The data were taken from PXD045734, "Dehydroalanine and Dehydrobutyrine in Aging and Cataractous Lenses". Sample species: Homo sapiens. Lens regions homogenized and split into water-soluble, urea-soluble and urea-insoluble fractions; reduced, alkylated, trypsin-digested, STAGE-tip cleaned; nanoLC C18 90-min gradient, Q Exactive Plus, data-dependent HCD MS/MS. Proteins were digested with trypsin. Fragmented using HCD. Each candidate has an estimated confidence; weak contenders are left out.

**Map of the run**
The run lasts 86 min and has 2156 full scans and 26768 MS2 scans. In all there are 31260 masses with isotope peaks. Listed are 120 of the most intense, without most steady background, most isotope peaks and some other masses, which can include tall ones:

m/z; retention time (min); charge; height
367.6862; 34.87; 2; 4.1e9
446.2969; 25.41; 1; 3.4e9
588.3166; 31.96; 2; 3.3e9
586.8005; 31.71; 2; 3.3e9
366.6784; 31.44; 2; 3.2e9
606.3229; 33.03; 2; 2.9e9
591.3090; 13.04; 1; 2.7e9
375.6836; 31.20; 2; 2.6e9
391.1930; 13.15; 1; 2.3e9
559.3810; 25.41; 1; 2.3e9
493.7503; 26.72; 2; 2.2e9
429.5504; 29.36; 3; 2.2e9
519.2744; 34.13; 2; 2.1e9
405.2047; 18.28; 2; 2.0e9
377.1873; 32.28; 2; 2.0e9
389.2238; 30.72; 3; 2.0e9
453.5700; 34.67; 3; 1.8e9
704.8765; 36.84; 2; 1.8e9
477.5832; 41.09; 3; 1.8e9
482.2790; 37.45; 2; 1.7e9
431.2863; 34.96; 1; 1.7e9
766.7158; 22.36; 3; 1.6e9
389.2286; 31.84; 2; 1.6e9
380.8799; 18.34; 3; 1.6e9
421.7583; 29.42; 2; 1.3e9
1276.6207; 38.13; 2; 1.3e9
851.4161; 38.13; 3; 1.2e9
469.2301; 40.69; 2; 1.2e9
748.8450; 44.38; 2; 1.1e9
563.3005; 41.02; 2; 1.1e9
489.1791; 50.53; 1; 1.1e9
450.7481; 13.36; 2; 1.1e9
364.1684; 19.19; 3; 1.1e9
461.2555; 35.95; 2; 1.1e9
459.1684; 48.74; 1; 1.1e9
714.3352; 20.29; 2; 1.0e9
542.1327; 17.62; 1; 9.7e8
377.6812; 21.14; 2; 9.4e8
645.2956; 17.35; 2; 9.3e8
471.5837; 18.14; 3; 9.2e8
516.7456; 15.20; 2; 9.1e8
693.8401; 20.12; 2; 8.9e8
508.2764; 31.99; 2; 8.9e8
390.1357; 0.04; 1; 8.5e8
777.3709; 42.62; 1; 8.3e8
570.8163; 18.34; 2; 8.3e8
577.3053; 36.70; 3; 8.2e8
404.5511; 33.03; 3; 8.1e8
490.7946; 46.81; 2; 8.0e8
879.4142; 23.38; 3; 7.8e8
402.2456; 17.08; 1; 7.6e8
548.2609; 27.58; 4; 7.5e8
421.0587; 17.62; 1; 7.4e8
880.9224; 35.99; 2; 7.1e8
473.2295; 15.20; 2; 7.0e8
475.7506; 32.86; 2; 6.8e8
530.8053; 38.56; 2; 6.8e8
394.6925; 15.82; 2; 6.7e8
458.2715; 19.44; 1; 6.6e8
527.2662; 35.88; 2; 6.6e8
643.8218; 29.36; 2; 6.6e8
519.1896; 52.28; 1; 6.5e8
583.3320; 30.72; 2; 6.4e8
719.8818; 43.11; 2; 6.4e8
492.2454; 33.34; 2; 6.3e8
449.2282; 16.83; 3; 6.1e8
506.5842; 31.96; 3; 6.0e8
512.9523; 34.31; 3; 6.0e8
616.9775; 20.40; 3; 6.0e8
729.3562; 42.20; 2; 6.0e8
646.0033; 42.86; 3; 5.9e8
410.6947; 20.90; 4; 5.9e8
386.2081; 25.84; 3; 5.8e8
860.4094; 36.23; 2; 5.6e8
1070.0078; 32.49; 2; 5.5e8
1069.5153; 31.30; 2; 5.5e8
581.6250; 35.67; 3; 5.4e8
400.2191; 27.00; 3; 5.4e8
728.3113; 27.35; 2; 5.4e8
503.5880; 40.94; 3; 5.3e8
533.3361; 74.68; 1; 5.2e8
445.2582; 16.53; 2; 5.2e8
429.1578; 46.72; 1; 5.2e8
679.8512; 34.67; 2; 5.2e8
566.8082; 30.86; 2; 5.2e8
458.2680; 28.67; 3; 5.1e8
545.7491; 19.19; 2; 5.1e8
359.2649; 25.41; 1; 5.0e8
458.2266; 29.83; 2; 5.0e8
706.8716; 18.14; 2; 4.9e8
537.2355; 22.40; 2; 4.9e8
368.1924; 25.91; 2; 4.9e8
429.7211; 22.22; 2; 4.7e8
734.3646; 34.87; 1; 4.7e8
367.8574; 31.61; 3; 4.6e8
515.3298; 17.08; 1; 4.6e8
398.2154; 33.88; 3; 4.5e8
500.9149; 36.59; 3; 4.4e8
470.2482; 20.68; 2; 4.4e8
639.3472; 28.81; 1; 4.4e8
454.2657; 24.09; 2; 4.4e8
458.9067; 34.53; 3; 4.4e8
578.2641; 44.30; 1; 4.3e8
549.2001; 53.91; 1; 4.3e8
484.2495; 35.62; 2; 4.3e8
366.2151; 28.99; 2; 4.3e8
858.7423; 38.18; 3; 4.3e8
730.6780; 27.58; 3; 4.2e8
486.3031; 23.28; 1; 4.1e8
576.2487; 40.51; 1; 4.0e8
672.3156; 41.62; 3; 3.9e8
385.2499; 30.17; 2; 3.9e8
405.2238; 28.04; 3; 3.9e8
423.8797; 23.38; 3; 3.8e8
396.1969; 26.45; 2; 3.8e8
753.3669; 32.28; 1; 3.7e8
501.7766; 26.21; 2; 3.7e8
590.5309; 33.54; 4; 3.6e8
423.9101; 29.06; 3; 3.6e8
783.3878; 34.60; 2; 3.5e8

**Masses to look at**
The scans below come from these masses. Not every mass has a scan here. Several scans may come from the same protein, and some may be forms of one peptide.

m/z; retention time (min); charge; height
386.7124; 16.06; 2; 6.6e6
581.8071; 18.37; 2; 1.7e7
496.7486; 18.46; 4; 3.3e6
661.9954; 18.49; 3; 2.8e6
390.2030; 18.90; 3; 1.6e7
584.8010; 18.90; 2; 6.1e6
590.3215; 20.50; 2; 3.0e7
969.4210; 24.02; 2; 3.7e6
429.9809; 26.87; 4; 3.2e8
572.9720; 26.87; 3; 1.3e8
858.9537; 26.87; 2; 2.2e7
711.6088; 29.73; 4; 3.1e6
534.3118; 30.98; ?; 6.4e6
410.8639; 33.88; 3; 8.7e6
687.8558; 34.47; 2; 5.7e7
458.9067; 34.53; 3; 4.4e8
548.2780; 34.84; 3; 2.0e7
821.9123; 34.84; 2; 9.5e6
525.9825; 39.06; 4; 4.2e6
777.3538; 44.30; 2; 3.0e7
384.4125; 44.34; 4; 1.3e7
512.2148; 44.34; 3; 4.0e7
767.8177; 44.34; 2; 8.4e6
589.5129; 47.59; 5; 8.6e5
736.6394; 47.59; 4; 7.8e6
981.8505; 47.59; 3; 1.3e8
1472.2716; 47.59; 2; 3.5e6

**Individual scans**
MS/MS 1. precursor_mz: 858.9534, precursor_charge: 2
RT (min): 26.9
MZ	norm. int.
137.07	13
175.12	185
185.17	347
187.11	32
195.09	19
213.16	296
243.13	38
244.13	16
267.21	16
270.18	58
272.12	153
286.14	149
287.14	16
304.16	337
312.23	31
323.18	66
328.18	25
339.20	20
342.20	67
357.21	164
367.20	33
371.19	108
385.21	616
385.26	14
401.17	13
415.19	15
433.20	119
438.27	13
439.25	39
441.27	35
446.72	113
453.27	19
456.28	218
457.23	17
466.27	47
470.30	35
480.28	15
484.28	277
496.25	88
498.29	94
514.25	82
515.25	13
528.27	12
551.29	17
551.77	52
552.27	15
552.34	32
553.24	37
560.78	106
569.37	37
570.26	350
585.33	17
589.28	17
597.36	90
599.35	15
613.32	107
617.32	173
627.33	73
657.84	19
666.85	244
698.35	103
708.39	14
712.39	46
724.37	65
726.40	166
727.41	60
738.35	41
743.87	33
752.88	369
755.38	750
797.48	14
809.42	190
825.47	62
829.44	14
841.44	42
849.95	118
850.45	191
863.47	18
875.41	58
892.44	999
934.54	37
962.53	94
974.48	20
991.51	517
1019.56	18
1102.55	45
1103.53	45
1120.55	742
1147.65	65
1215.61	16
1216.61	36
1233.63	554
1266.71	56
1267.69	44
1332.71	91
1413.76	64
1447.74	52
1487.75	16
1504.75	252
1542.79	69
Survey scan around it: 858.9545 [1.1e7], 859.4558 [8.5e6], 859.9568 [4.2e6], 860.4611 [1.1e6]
Marked peaks: 175.12 y1 | 304.16 y2 | 433.20 y3 | 570.26 y4 | 698.35 y5 | 755.38 y6 | 892.44 y7 | 446.72 y7^2 | 991.51 y8 | 496.25 y8^2 | 1120.55 y9 | 560.78 y9^2 | 1233.63 y10 | 617.32 y10^2 | 1332.71 y11 | 666.85 y11^2 | 1447.74 y12 | 724.37 y12^2 | 1504.75 y13 | 752.88 y13^2 | 809.42 y14^2 | 213.16 b2 | 270.18 b3 | 385.21 b4 | 484.28 b5 | 597.36 b6 | 726.40 b7 | 825.47 b8 | 962.53 b9 | 1019.56 b10 | 1147.65 b11 | 1413.76 b13 | 1542.79 b14 | 415.19 y3-18 | 553.24 y4-17 | 738.35 y6-17 | 875.41 y7-17 | 974.48 y8-17 | 1102.55 y9-18 | 1103.53 y9-17 | 551.77 y9-18^2 | 552.27 y9-17^2 | 1215.61 y10-18 | 1216.61 y10-17 | 657.84 y11-18^2 | 743.87 y13-18^2 | 367.20 b4-18 | 466.27 b5-18 | 708.39 b7-18 | 185.17 a2 | 357.21 a4 | 456.28 a5 | 569.37 a6 | 797.48 a8 | 934.54 a9 | 849.95 prec-18^2 | 195.09 int HG | 243.13 int IE | 272.12 int GDV | 286.14 int LGD | 323.18 int HGK | 328.18 int DVI | 342.20 int VIE | 441.27 int VIEV | 457.23 int DVIE | 850.45 prec-18^2 iso1
Assignment: VLGDVIEVHGKHEER
Confidence in the match: high, 99%

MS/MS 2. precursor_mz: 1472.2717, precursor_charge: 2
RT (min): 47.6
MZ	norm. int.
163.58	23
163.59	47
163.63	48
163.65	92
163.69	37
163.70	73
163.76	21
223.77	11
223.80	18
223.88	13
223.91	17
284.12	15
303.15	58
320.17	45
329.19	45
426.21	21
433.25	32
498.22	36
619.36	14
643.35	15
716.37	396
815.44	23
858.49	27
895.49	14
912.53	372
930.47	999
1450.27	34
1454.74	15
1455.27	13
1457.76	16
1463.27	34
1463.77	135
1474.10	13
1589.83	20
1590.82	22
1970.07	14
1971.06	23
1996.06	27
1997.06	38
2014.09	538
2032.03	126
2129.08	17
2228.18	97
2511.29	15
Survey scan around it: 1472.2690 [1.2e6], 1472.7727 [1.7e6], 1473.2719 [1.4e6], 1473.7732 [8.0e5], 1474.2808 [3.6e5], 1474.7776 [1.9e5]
Marked peaks: 329.19 y3 | 643.35 y6 | 912.53 y9 | 1589.83 y16 | 2014.09 y20 | 2228.18 y22 | 2511.29 y25 | 320.17 b2 | 433.25 b3 | 716.37 b6 | 815.44 b7 | 930.47 b8 | 2032.03 b19 | 426.21 y4-17 | 895.49 y9-17 | 1996.06 y20-18 | 1997.06 y20-17 | 303.15 b2-17 | 1463.27 prec-18^2 | 1463.77 prec-17^2 | 284.12 int PAD | 498.22 int PADVD | 1590.82 y16 iso1
Assignment: YRIPADVDPLTITSSLSSDGVLTVNGPR
Confidence in the match: fairly high, 90%

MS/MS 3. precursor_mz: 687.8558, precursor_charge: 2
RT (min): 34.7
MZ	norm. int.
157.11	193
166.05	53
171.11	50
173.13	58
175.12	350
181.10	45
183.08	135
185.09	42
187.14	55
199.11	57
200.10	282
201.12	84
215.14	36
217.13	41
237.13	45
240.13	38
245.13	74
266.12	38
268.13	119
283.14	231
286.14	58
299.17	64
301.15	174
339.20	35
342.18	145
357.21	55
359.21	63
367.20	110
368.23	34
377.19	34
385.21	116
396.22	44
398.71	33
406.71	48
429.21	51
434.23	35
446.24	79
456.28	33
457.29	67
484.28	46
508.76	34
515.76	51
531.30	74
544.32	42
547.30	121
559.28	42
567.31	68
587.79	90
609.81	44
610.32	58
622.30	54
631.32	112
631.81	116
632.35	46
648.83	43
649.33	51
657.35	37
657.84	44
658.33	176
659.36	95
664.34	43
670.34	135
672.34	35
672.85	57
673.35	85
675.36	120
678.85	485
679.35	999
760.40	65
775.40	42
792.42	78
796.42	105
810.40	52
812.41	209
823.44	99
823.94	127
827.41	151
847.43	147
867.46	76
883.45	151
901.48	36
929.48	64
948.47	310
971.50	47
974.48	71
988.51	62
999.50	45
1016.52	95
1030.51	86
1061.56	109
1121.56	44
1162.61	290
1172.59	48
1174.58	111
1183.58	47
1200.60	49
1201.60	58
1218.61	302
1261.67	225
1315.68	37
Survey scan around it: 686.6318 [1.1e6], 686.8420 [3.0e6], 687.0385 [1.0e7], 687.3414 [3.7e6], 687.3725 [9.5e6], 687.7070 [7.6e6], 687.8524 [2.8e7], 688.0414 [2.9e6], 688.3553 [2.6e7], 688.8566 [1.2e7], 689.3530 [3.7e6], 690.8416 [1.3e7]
Marked peaks: 175.12 y1 | 359.21 y3 | 446.24 y4 | 827.41 y7 | 974.48 y8 | 1121.56 y9 | 1218.61 y10 | 609.81 y10^2 | 792.42 b6 | 929.48 b7 | 1016.52 b8 | 508.76 b8^2 | 1200.60 b10 | 157.11 y1-18 | 245.13 y2-17 | 342.18 y3-17 | 429.21 y4-17 | 810.40 y7-17 | 237.13 b2-17 | 988.51 a8 | 1172.59 a10 | 678.85 prec-18^2 | 679.35 prec-17^2 | 1201.60 b10 iso1
Assignment: RPFFPFHSPSR
Confidence in the match: high, 99%

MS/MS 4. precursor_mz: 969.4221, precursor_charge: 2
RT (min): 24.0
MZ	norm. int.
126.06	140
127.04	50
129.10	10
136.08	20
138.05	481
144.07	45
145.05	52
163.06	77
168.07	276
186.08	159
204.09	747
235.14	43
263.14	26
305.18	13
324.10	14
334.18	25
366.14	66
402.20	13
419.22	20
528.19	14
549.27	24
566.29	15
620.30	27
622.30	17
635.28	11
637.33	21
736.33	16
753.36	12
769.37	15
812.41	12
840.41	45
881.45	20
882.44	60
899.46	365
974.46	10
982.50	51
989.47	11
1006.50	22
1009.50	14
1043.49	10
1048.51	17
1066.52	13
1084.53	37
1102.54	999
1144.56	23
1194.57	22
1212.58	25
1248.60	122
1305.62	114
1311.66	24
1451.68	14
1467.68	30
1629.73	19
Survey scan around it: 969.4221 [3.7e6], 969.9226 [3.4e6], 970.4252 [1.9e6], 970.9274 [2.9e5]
Marked peaks: 305.18 y3 | 419.22 y4 | 566.29 y5 | 637.33 y6 | 263.14 b2 | 334.18 b3 | 753.36 b7 | 129.10 y1-18 | 402.20 y4-17 | 549.27 y5-17 | 620.30 y6-17 | 635.28 b6-17 | 736.33 b7-17 | 235.14 a2 | 138.05 HexNAc fragment oxonium | 144.07 HexNAc fragment oxonium | 168.07 HexNAc-2H2O oxonium | 186.08 HexNAc-H2O oxonium | 204.09 HexNAc oxonium | 366.14 HexHexNAc oxonium | 528.19 Hex2HexNAc oxonium | 899.46 Y0 | 1102.54 Y1 | 1248.60 Y1+Fuc | 1305.62 Y2 | 1451.68 Y2+Fuc | 1467.68 Y3 | 1629.73 Y4 | 136.08 imm(Y)
Assignment: YVAFN(HexNAc2Hex3Fuc1)GTK
Confidence in the match: fairly high, 90%

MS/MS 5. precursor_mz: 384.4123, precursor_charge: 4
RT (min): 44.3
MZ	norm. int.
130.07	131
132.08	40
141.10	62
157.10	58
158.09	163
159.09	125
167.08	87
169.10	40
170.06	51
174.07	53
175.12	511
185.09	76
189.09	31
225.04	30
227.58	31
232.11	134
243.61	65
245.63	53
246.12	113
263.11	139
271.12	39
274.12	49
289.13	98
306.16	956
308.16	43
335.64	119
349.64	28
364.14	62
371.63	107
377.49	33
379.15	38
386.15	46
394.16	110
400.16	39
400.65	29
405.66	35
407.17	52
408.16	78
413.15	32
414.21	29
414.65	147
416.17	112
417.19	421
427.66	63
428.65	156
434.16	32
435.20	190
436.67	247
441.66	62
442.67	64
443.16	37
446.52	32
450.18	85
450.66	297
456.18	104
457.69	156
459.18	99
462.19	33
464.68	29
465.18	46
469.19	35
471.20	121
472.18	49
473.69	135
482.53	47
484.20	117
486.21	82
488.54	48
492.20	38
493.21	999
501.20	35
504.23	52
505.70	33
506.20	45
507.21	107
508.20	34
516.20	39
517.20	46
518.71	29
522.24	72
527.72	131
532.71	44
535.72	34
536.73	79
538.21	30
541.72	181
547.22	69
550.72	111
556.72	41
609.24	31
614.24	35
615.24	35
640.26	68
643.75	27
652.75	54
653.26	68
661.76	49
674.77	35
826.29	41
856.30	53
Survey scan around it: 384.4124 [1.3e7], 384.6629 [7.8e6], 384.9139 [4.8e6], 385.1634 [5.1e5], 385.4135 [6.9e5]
Marked peaks: 175.12 y1 | 306.16 y2 | 435.20 y3 | 522.24 y4 | 473.69 y8^2 | 547.22 y9^2 | 640.26 y10^2 | 169.10 b2 | 158.09 y1-17 | 289.13 y2-17 | 417.19 y3-18 | 504.23 y4-18 | 464.68 y8-18^2 | 465.18 y8-17^2 | 538.21 y9-18^2 | 674.77 y11-18^2 | 141.10 a2 | 159.09 imm(W)
Assignment: APSWFDTGLSEMR and a calcium ion in place of two protons (+37.947 Da), position not fixed by the fragments
Confidence in the match: fairly high, 90%

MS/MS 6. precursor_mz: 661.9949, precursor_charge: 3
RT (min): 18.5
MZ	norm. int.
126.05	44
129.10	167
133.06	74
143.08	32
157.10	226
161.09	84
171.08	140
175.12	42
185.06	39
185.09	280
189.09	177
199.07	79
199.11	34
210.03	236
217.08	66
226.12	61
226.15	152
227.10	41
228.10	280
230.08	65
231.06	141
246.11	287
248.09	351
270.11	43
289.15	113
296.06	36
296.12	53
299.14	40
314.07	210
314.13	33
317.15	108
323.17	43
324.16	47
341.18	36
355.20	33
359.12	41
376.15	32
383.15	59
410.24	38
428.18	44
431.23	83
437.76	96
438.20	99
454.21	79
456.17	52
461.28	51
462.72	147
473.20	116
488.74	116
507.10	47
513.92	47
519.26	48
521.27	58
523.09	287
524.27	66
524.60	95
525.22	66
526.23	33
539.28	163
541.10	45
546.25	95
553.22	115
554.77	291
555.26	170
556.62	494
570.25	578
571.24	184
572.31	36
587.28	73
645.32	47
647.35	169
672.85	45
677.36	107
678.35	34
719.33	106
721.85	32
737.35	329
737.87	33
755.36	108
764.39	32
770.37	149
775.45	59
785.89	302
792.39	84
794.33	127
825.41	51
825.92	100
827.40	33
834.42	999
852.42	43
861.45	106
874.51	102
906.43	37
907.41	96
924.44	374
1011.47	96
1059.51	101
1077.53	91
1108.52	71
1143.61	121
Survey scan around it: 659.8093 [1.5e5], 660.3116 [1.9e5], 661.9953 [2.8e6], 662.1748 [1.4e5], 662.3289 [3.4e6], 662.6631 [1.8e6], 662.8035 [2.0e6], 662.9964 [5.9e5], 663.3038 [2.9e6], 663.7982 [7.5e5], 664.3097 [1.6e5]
Marked peaks: 461.28 y4 | 647.35 y6 | 874.51 y8 | 437.76 y8^2 | 1143.61 y11 | 572.31 y11^2 | 672.85 y13^2 | 785.89 y15^2 | 834.42 y16^2 | 189.09 b2 | 246.11 b3 | 317.15 b4 | 129.10 y1-18 | 825.41 y16-18^2 | 171.08 b2-18 | 228.10 b3-18 | 299.14 b4-18 | 161.09 a2 | 289.15 a4 | 226.12 int GAP | 270.11 int PGD | 296.12 int PES-18 | 314.13 int PES | 323.17 int GAPP | 324.16 int PPE | 428.18 int PESN
Assignment: TSGAPPESNPGDVKGEGTRK
Confidence in the match: high, 99%

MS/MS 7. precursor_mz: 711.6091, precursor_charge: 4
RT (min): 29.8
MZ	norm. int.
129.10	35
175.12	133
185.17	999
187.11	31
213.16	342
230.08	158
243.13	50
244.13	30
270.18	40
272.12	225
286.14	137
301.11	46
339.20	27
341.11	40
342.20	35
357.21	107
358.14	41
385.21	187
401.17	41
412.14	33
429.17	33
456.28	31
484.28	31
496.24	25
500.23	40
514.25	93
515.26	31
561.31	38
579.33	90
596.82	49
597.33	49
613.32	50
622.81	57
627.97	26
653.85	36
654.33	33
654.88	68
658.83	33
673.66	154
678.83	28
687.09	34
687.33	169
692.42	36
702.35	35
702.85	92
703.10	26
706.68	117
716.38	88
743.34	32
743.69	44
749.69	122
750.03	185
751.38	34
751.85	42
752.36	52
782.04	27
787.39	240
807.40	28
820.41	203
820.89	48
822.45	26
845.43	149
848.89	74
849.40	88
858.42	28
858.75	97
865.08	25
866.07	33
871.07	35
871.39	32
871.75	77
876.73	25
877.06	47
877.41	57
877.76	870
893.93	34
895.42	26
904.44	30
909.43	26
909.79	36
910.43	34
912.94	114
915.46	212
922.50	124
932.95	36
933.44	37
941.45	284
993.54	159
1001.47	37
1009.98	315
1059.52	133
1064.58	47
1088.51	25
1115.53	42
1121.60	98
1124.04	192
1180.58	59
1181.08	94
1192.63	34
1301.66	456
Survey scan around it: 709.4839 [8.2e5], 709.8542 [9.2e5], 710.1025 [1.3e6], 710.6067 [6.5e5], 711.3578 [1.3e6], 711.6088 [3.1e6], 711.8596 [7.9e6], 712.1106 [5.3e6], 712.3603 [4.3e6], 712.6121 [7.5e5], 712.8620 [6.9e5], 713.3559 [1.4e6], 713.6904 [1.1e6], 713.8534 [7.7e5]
Against scan 1, the neutral mass is about 1126.52 Da heavier. The peaks in common include scan 1's b2, b3, b4, b5 and y1. Shifted by that mass, divided by the ion's charge: that scan's y7^2 to 1009.98 (y16^2 here), y8^2 to 1059.52 (y17^2 here), y9^2 to 1124.04 (y18^2 here), y10^2 to 1180.58 (y19^2 here).
Marked peaks: 175.12 y1 | 579.33 y5 | 716.38 y6 | 845.43 y7 | 1088.51 y9 | 622.81 y10^2 | 687.33 y11^2 | 751.85 y12^2 | 848.89 y13^2 | 912.94 y14^2 | 941.45 y15^2 | 627.97 y15^3 | 1009.98 y16^2 | 673.66 y16^3 | 1059.52 y17^2 | 706.68 y17^3 | 1124.04 y18^2 | 749.69 y18^3 | 1180.58 y19^2 | 787.39 y19^3 | 820.41 y20^3 | 858.75 y21^3 | 877.76 y22^3 | 915.46 y23^3 | 213.16 b2 | 270.18 b3 | 385.21 b4 | 484.28 b5 | 743.34 y12-17^2 | 1001.47 y16-17^2 | 1115.53 y18-17^2 | 185.17 a2 | 357.21 a4 | 456.28 a5 | 243.13 int IE | 272.12 int GDV | 286.14 int LGD | 342.20 int VIE | 750.03 y18^3 iso1 | 752.36 y12^2 iso1 | 849.40 y13^2 iso1 | 1181.08 y19^2 iso1
Assignment: VLGDVIEVHGKH(cam)EERQDEHGFISR
Confidence in the match: medium, 75%
Other candidates: VLGDVIEVHGKHE(cam)ERQDEHGFISR - very low, 5%; something unlisted - very low, 20%
Same sequence; the site is what is uncertain.

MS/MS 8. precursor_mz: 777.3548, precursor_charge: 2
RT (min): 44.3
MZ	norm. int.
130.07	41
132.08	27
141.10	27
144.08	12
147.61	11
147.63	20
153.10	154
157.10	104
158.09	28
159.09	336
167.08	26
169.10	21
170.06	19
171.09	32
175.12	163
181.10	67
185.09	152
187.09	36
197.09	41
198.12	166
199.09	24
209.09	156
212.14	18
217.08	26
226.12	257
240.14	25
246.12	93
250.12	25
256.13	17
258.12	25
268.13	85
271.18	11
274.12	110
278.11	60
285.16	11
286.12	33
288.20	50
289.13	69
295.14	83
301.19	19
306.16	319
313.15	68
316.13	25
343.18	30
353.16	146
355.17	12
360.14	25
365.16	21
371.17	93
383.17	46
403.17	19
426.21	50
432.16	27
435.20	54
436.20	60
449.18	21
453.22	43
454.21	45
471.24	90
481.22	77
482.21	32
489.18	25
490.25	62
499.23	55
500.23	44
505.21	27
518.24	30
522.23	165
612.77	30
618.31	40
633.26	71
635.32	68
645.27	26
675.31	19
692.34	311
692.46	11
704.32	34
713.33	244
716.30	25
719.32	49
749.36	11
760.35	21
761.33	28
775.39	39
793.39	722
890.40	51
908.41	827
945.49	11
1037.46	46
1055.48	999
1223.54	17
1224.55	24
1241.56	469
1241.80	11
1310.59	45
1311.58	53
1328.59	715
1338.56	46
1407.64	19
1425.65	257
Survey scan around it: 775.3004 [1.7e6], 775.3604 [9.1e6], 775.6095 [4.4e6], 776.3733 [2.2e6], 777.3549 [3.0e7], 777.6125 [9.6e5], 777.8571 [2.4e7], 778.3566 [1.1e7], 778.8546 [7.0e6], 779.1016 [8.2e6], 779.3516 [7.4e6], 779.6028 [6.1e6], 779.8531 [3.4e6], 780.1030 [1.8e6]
Against scan 5, the neutral mass is about 19.07 Da heavier. The peaks in common include scan 5's y1, y2, y3 and y4.
Marked peaks: 175.12 y1 | 306.16 y2 | 435.20 y3 | 522.23 y4 | 635.32 y5 | 692.34 y6 | 793.39 y7 | 908.41 y8 | 1055.48 y9 | 1241.56 y10 | 1328.59 y11 | 1425.65 y12 | 713.33 y12^2 | 226.12 b2 | 313.15 b3 | 499.23 b4 | 761.33 b6 | 158.09 y1-17 | 289.13 y2-17 | 505.21 y4-17 | 675.31 y6-17 | 890.40 y8-18 | 1037.46 y9-18 | 1223.54 y10-18 | 612.77 y10-17^2 | 1310.59 y11-18 | 1311.58 y11-17 | 1407.64 y12-18 | 704.32 y12-18^2 | 295.14 b3-18 | 481.22 b4-18 | 198.12 a2 | 285.16 a3 | 471.24 a4 | 157.10 int PS-28 | 167.08 int PS-18 | 185.09 int PS | 217.08 int DT | 246.12 int SW-28 | 274.12 int SW | 353.16 int PSW-18 | 371.17 int PSW | 449.18 int WFD | 518.24 int PSWF | 633.26 int PSWFD | 159.09 imm(W) | 1224.55 y10-18 iso1
Assignment: (cam)-APSWFDTGLSEMR
Confidence in the match: medium, 80%
Other candidates: something unlisted - very low, 20%

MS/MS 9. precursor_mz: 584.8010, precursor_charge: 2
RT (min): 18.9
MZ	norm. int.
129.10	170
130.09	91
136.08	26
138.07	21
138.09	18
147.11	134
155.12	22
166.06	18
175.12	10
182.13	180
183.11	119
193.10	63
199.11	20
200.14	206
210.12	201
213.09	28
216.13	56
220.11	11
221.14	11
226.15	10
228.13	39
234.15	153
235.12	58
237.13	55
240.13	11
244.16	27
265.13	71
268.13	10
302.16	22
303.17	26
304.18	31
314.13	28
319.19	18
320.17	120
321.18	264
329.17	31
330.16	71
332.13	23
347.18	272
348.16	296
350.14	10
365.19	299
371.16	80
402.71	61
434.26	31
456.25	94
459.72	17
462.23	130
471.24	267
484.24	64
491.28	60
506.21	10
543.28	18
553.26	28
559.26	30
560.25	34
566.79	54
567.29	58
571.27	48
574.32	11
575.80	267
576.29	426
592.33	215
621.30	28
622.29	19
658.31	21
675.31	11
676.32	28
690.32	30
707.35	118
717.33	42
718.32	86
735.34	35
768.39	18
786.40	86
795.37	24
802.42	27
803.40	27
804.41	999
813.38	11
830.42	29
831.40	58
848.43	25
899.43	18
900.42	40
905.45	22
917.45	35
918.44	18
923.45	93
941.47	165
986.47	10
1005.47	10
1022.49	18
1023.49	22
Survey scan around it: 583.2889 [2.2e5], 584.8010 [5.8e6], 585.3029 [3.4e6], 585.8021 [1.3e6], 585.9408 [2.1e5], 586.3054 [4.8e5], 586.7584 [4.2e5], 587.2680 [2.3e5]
Marked peaks: 147.11 y1 | 234.15 y2 | 321.18 y3 | 434.26 y4 | 491.28 y5 | 592.33 y6 | 707.35 y7 | 804.41 y8 | 402.71 y8^2 | 941.47 y9 | 471.24 y9^2 | 228.13 b2 | 365.19 b3 | 735.34 b7 | 848.43 b8 | 1022.49 b10 | 129.10 y1-18 | 130.09 y1-17 | 216.13 y2-18 | 303.17 y3-18 | 574.32 y6-18 | 690.32 y7-17 | 786.40 y8-18 | 923.45 y9-18 | 462.23 y9-18^2 | 210.12 b2-18 | 347.18 b3-18 | 348.16 b3-17 | 559.26 b5-18 | 717.33 b7-18 | 718.32 b7-17 | 830.42 b8-18 | 831.40 b8-17 | 917.45 b9-18 | 918.44 b9-17 | 459.72 b9-17^2 | 1005.47 b10-17 | 200.14 a2 | 575.80 prec-18^2 | 576.29 prec-17^2 | 213.09 int PD | 235.12 int HP | 237.13 int VH | 314.13 int PDT | 350.14 int HPD | 371.16 int PDTG | 484.24 int PDTGI | 571.27 int PDTGIS | 1023.49 b10 iso1
Assignment: QVHPDTGISSK
Confidence in the match: high, 99%

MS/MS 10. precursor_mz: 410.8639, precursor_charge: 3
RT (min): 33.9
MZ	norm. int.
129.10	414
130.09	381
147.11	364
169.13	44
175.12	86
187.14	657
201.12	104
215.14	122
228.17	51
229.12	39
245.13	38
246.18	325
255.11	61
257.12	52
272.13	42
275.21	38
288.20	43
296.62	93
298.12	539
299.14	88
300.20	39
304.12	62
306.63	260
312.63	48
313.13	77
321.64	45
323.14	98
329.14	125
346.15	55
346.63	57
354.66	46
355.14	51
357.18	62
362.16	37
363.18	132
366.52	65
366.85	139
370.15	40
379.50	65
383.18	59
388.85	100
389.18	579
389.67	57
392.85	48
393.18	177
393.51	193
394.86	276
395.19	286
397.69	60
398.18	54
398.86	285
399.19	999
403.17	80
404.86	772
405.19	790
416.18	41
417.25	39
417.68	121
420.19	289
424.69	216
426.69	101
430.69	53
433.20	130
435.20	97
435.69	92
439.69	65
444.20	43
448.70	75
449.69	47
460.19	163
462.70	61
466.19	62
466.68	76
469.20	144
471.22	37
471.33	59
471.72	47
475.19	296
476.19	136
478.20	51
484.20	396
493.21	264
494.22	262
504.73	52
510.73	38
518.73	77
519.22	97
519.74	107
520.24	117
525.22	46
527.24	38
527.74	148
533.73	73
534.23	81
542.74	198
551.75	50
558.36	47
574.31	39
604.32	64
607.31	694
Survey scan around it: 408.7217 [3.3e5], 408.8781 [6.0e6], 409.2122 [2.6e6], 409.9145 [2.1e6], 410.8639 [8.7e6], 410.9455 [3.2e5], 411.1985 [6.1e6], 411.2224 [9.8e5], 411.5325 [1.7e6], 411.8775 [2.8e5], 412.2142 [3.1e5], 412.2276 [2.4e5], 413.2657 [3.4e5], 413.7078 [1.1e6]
Marked peaks: no ion series assigned
Assignment: no confident match

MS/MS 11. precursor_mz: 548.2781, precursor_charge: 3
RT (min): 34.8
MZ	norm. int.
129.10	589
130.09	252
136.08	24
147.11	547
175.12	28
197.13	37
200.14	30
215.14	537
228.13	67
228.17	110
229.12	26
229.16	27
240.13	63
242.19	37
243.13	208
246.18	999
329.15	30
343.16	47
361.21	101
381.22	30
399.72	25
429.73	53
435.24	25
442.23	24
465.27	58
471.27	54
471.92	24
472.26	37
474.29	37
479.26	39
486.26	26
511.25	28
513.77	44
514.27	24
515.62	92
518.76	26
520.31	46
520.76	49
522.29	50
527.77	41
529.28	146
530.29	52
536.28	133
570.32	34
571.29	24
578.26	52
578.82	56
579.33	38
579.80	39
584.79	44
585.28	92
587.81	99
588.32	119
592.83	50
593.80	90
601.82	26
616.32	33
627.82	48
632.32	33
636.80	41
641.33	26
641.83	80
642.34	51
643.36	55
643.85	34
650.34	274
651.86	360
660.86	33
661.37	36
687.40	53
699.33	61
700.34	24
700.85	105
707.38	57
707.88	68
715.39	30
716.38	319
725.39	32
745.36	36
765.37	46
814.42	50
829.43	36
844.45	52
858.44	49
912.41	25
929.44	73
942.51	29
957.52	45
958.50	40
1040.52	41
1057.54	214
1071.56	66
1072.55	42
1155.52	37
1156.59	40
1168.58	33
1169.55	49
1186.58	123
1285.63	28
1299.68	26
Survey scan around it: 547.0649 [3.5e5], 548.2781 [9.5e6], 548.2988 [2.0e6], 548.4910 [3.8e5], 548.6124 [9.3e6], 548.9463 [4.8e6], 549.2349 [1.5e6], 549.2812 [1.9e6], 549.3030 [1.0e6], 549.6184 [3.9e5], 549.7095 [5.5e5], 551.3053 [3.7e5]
Marked peaks: 147.11 y1 | 246.18 y2 | 361.21 y3 | 474.29 y4 | 687.40 y6 | 636.80 y10^2 | 700.85 y11^2 | 765.37 y12^2 | 243.13 b2 | 486.26 b4 | 585.28 b9^2 | 699.33 b11^2 | 129.10 y1-18 | 130.09 y1-17 | 228.17 y2-18 | 229.16 y2-17 | 587.81 y10-98^2 | 651.86 y11-98^2 | 716.38 y12-98^2 | 858.44 b7-98 | 429.73 b7-98^2 | 957.52 b8-98 | 479.26 b8-98^2 | 1071.56 b9-98 | 536.28 b9-98^2 | 592.83 b10-98^2 | 1299.68 b11-98 | 650.34 b11-98^2 | 215.14 a2 | 515.62 prec-98^3 | 200.14 int NL-28 | 228.13 int NL | 229.12 int LD | 343.16 int NLD | 442.23 int VNLD | 529.28 int EKDR
Assignment: LEKDRFS(ph)VNLDVK
Confidence in the match: fairly high, 95%

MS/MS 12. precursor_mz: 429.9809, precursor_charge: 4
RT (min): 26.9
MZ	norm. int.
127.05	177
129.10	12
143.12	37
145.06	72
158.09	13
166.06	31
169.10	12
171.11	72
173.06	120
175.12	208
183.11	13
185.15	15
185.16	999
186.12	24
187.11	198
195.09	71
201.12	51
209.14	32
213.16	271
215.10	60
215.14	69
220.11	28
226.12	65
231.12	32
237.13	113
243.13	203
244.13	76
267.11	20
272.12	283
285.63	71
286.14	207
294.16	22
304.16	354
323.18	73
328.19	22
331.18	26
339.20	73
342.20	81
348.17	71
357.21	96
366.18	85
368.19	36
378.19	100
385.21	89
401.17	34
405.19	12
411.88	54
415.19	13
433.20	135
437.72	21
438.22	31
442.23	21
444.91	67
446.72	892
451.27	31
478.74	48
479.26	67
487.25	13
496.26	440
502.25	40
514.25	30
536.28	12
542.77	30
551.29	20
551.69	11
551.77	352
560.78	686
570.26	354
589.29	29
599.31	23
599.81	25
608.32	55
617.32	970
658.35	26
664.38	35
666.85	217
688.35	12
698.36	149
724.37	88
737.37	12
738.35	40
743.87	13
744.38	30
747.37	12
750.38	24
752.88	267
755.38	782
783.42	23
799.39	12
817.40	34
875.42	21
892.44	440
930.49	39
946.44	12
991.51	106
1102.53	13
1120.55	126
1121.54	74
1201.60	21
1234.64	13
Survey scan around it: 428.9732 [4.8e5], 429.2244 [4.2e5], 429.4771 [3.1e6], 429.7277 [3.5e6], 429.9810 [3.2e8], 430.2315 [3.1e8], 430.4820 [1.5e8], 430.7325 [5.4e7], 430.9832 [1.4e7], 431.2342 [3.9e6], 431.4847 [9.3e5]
The same neutral mass as scan 1, at another charge and at about the same time. Shared peaks include that scan's y8, y8^2, y9, y9^2, y10^2, y11^2, y12^2 and y13^2.
Marked peaks: 175.12 y1 | 304.16 y2 | 433.20 y3 | 570.26 y4 | 285.63 y4^2 | 698.36 y5 | 755.38 y6 | 378.19 y6^2 | 892.44 y7 | 446.72 y7^2 | 991.51 y8 | 496.26 y8^2 | 331.18 y8^3 | 1120.55 y9 | 560.78 y9^2 | 617.32 y10^2 | 411.88 y10^3 | 666.85 y11^2 | 444.91 y11^3 | 724.37 y12^2 | 752.88 y13^2 | 502.25 y13^3 | 213.16 b2 | 385.21 b4 | 158.09 y1-17 | 415.19 y3-18 | 737.37 y6-18 | 738.35 y6-17 | 875.42 y7-17 | 437.72 y7-18^2 | 487.25 y8-18^2 | 1102.53 y9-18 | 551.77 y9-18^2 | 608.32 y10-18^2 | 743.87 y13-18^2 | 185.16 a2 | 357.21 a4 | 143.12 int LG-28 | 145.06 int GD-28 | 171.11 int LG | 173.06 int GD | 186.12 int GK | 187.11 int DV-28 | 195.09 int HG | 209.14 int VH-28 | 215.10 int DV | 215.14 int IE-28 | 237.13 int VH | 243.13 int IE | 267.11 int HE | 272.12 int GDV | 286.14 int LGD | 294.16 int VHG | 323.18 int HGK | 328.19 int DVI | 342.20 int VIE | 348.17 int EVH-18 | 366.18 int EVH
Assignment: VLGDVIEVHGKHEER
Confidence in the match: high, 99%

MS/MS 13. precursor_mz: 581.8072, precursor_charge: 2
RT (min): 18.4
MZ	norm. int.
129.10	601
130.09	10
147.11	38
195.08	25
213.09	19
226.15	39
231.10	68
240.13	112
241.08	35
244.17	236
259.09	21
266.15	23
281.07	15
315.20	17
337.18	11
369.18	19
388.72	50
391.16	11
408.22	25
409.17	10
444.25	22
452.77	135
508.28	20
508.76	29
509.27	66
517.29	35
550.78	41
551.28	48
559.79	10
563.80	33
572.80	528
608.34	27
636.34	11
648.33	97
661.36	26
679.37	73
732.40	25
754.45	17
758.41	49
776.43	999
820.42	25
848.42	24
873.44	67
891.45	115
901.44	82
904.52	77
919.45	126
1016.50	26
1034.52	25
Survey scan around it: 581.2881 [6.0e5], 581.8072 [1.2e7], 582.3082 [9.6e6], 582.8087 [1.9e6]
Marked peaks: no ion series assigned
Assignment: not identified

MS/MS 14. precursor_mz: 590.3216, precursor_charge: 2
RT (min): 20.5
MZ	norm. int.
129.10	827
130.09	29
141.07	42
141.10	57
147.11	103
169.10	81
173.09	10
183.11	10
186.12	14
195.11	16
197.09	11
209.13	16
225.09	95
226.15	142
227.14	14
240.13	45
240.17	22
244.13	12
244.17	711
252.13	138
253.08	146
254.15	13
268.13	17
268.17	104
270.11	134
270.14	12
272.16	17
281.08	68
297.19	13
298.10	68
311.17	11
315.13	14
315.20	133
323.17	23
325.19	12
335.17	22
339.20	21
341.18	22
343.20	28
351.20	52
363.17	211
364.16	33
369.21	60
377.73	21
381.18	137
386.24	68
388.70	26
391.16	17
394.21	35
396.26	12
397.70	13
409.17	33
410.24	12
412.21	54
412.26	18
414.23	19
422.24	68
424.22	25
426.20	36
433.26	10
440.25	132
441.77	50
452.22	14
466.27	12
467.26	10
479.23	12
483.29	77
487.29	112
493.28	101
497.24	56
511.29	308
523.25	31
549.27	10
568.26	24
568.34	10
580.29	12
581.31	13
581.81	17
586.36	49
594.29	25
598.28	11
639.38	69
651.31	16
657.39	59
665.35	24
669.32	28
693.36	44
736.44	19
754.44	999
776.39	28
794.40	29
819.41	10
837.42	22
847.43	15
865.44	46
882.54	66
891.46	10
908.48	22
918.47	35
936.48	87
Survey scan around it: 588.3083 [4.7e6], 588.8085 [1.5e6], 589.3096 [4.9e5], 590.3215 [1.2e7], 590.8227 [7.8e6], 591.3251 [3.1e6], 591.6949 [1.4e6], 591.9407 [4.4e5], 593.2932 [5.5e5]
Marked peaks: 147.11 y1 | 244.17 y2 | 315.20 y3 | 412.26 y4 | 483.29 y5 | 381.18 b3 | 865.44 b8 | 936.48 b9 | 129.10 y1-18 | 130.09 y1-17 | 226.15 y2-18 | 227.14 y2-17 | 297.19 y3-18 | 466.27 y5-17 | 440.25 y9-17^2 | 363.17 b3-18 | 847.43 b8-18 | 424.22 b8-18^2 | 918.47 b9-18 | 908.48 a9 | 581.31 prec-18^2 | 581.81 prec-17^2 | 240.13 int APA | 414.23 int PTKS
Assignment: (cam)-PEPTKSAPAPK
Confidence in the match: medium, 70%
Other candidates: something unlisted - very low, 30%

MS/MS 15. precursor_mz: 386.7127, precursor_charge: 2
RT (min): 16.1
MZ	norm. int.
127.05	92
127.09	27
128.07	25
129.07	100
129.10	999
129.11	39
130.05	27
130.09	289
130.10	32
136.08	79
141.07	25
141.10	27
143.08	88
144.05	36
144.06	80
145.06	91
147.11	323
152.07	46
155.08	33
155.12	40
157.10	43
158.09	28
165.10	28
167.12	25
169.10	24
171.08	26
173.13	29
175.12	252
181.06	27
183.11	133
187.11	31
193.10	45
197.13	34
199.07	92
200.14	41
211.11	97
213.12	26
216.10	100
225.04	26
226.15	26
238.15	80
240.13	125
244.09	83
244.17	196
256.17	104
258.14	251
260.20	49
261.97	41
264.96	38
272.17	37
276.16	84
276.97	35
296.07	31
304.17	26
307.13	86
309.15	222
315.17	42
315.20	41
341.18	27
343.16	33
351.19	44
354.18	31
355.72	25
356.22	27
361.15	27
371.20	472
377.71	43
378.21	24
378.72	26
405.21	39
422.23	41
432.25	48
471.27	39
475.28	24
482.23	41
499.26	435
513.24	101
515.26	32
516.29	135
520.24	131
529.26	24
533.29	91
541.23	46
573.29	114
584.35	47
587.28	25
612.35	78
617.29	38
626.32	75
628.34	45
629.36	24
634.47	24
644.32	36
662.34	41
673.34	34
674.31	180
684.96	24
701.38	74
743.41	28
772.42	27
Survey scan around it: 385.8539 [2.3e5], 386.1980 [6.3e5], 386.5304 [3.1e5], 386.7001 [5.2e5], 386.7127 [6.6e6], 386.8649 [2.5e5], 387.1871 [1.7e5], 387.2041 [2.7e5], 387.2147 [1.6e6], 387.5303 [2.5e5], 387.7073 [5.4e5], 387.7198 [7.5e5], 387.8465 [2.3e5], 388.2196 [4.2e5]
Marked peaks: 147.11 y1 | 432.25 y3 | 533.29 y4 | 701.38 y6 | 351.19 y6^2 | 143.08 b2 | 240.13 b3 | 341.18 b4 | 626.32 b6 | 129.10 y1-18 | 130.09 y1-17 | 258.14 y4-18^2 | 377.71 prec-18^2 | 772.42 prec
Assignment: AAPTE(cam)VK
Confidence in the match: very low, 35%
Other candidates: something unlisted - medium, 65%

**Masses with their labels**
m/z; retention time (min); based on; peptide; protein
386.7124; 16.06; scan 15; AAPTE(cam)VK (only a guess); NFASC, if the peptide is right
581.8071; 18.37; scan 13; unknown; -
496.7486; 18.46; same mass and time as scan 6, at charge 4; TSGAPPESNPGDVKGEGTRK; NFASC
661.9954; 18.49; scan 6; TSGAPPESNPGDVKGEGTRK; NFASC
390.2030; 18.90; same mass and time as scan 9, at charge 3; QVHPDTGISSK; H2BC5 (or a close relative)
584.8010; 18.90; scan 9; QVHPDTGISSK; H2BC5 (or a close relative)
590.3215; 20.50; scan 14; (cam)-PEPTKSAPAPK (uncertain); H2BC5, if the peptide is right
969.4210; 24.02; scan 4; YVAFN(HexNAc2Hex3Fuc1)GTK; NFASC
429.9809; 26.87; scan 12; VLGDVIEVHGKHEER; CRYAB
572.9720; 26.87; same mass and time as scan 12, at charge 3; VLGDVIEVHGKHEER; CRYAB
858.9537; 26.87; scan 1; VLGDVIEVHGKHEER; CRYAB
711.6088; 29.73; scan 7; VLGDVIEVHGKH(cam)EERQDEHGFISR (site uncertain); CRYAB
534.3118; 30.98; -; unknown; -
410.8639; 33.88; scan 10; unknown; -
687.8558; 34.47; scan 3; RPFFPFHSPSR; CRYAB
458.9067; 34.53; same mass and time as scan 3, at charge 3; RPFFPFHSPSR; CRYAB
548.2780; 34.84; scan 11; LEKDRFS(ph)VNLDVK; CRYAB
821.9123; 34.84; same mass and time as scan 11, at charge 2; LEKDRFS(ph)VNLDVK; CRYAB
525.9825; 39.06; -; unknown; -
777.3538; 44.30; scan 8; (cam)-APSWFDTGLSEMR (uncertain); CRYAB, if the peptide is right
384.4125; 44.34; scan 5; APSWFDTGLSEMR with a calcium ion in place of two protons (+37.947 Da) (unlocalised); CRYAB
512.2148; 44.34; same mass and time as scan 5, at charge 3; APSWFDTGLSEMR and a calcium ion in place of two protons (+37.947 Da), position not fixed by the fragments; CRYAB
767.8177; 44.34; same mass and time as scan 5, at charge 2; APSWFDTGLSEMR, carrying a calcium ion in place of two protons (+37.947 Da) at an undetermined site; CRYAB
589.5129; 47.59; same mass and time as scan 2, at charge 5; YRIPADVDPLTITSSLSSDGVLTVNGPR; CRYAB
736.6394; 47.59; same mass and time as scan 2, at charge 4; YRIPADVDPLTITSSLSSDGVLTVNGPR; CRYAB
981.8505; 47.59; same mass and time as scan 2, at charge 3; YRIPADVDPLTITSSLSSDGVLTVNGPR; CRYAB
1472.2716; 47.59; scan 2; YRIPADVDPLTITSSLSSDGVLTVNGPR; CRYAB

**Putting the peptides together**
- Scans 1, 2, 3, 5, 7, 11 and 12: 6 peptides of Alpha-crystallin B chain (CRYAB, P02511). These scans cover residues 12-22, 57-82, 93-116 and 122-149 of its 175 residues. Scan 8 may belong here too.
- Scans 4 and 6: 2 peptides of Neurofascin (NFASC, O94856). These scans cover residues 722-741 and 969-976 of its 1347 residues. Scan 15 may belong here too.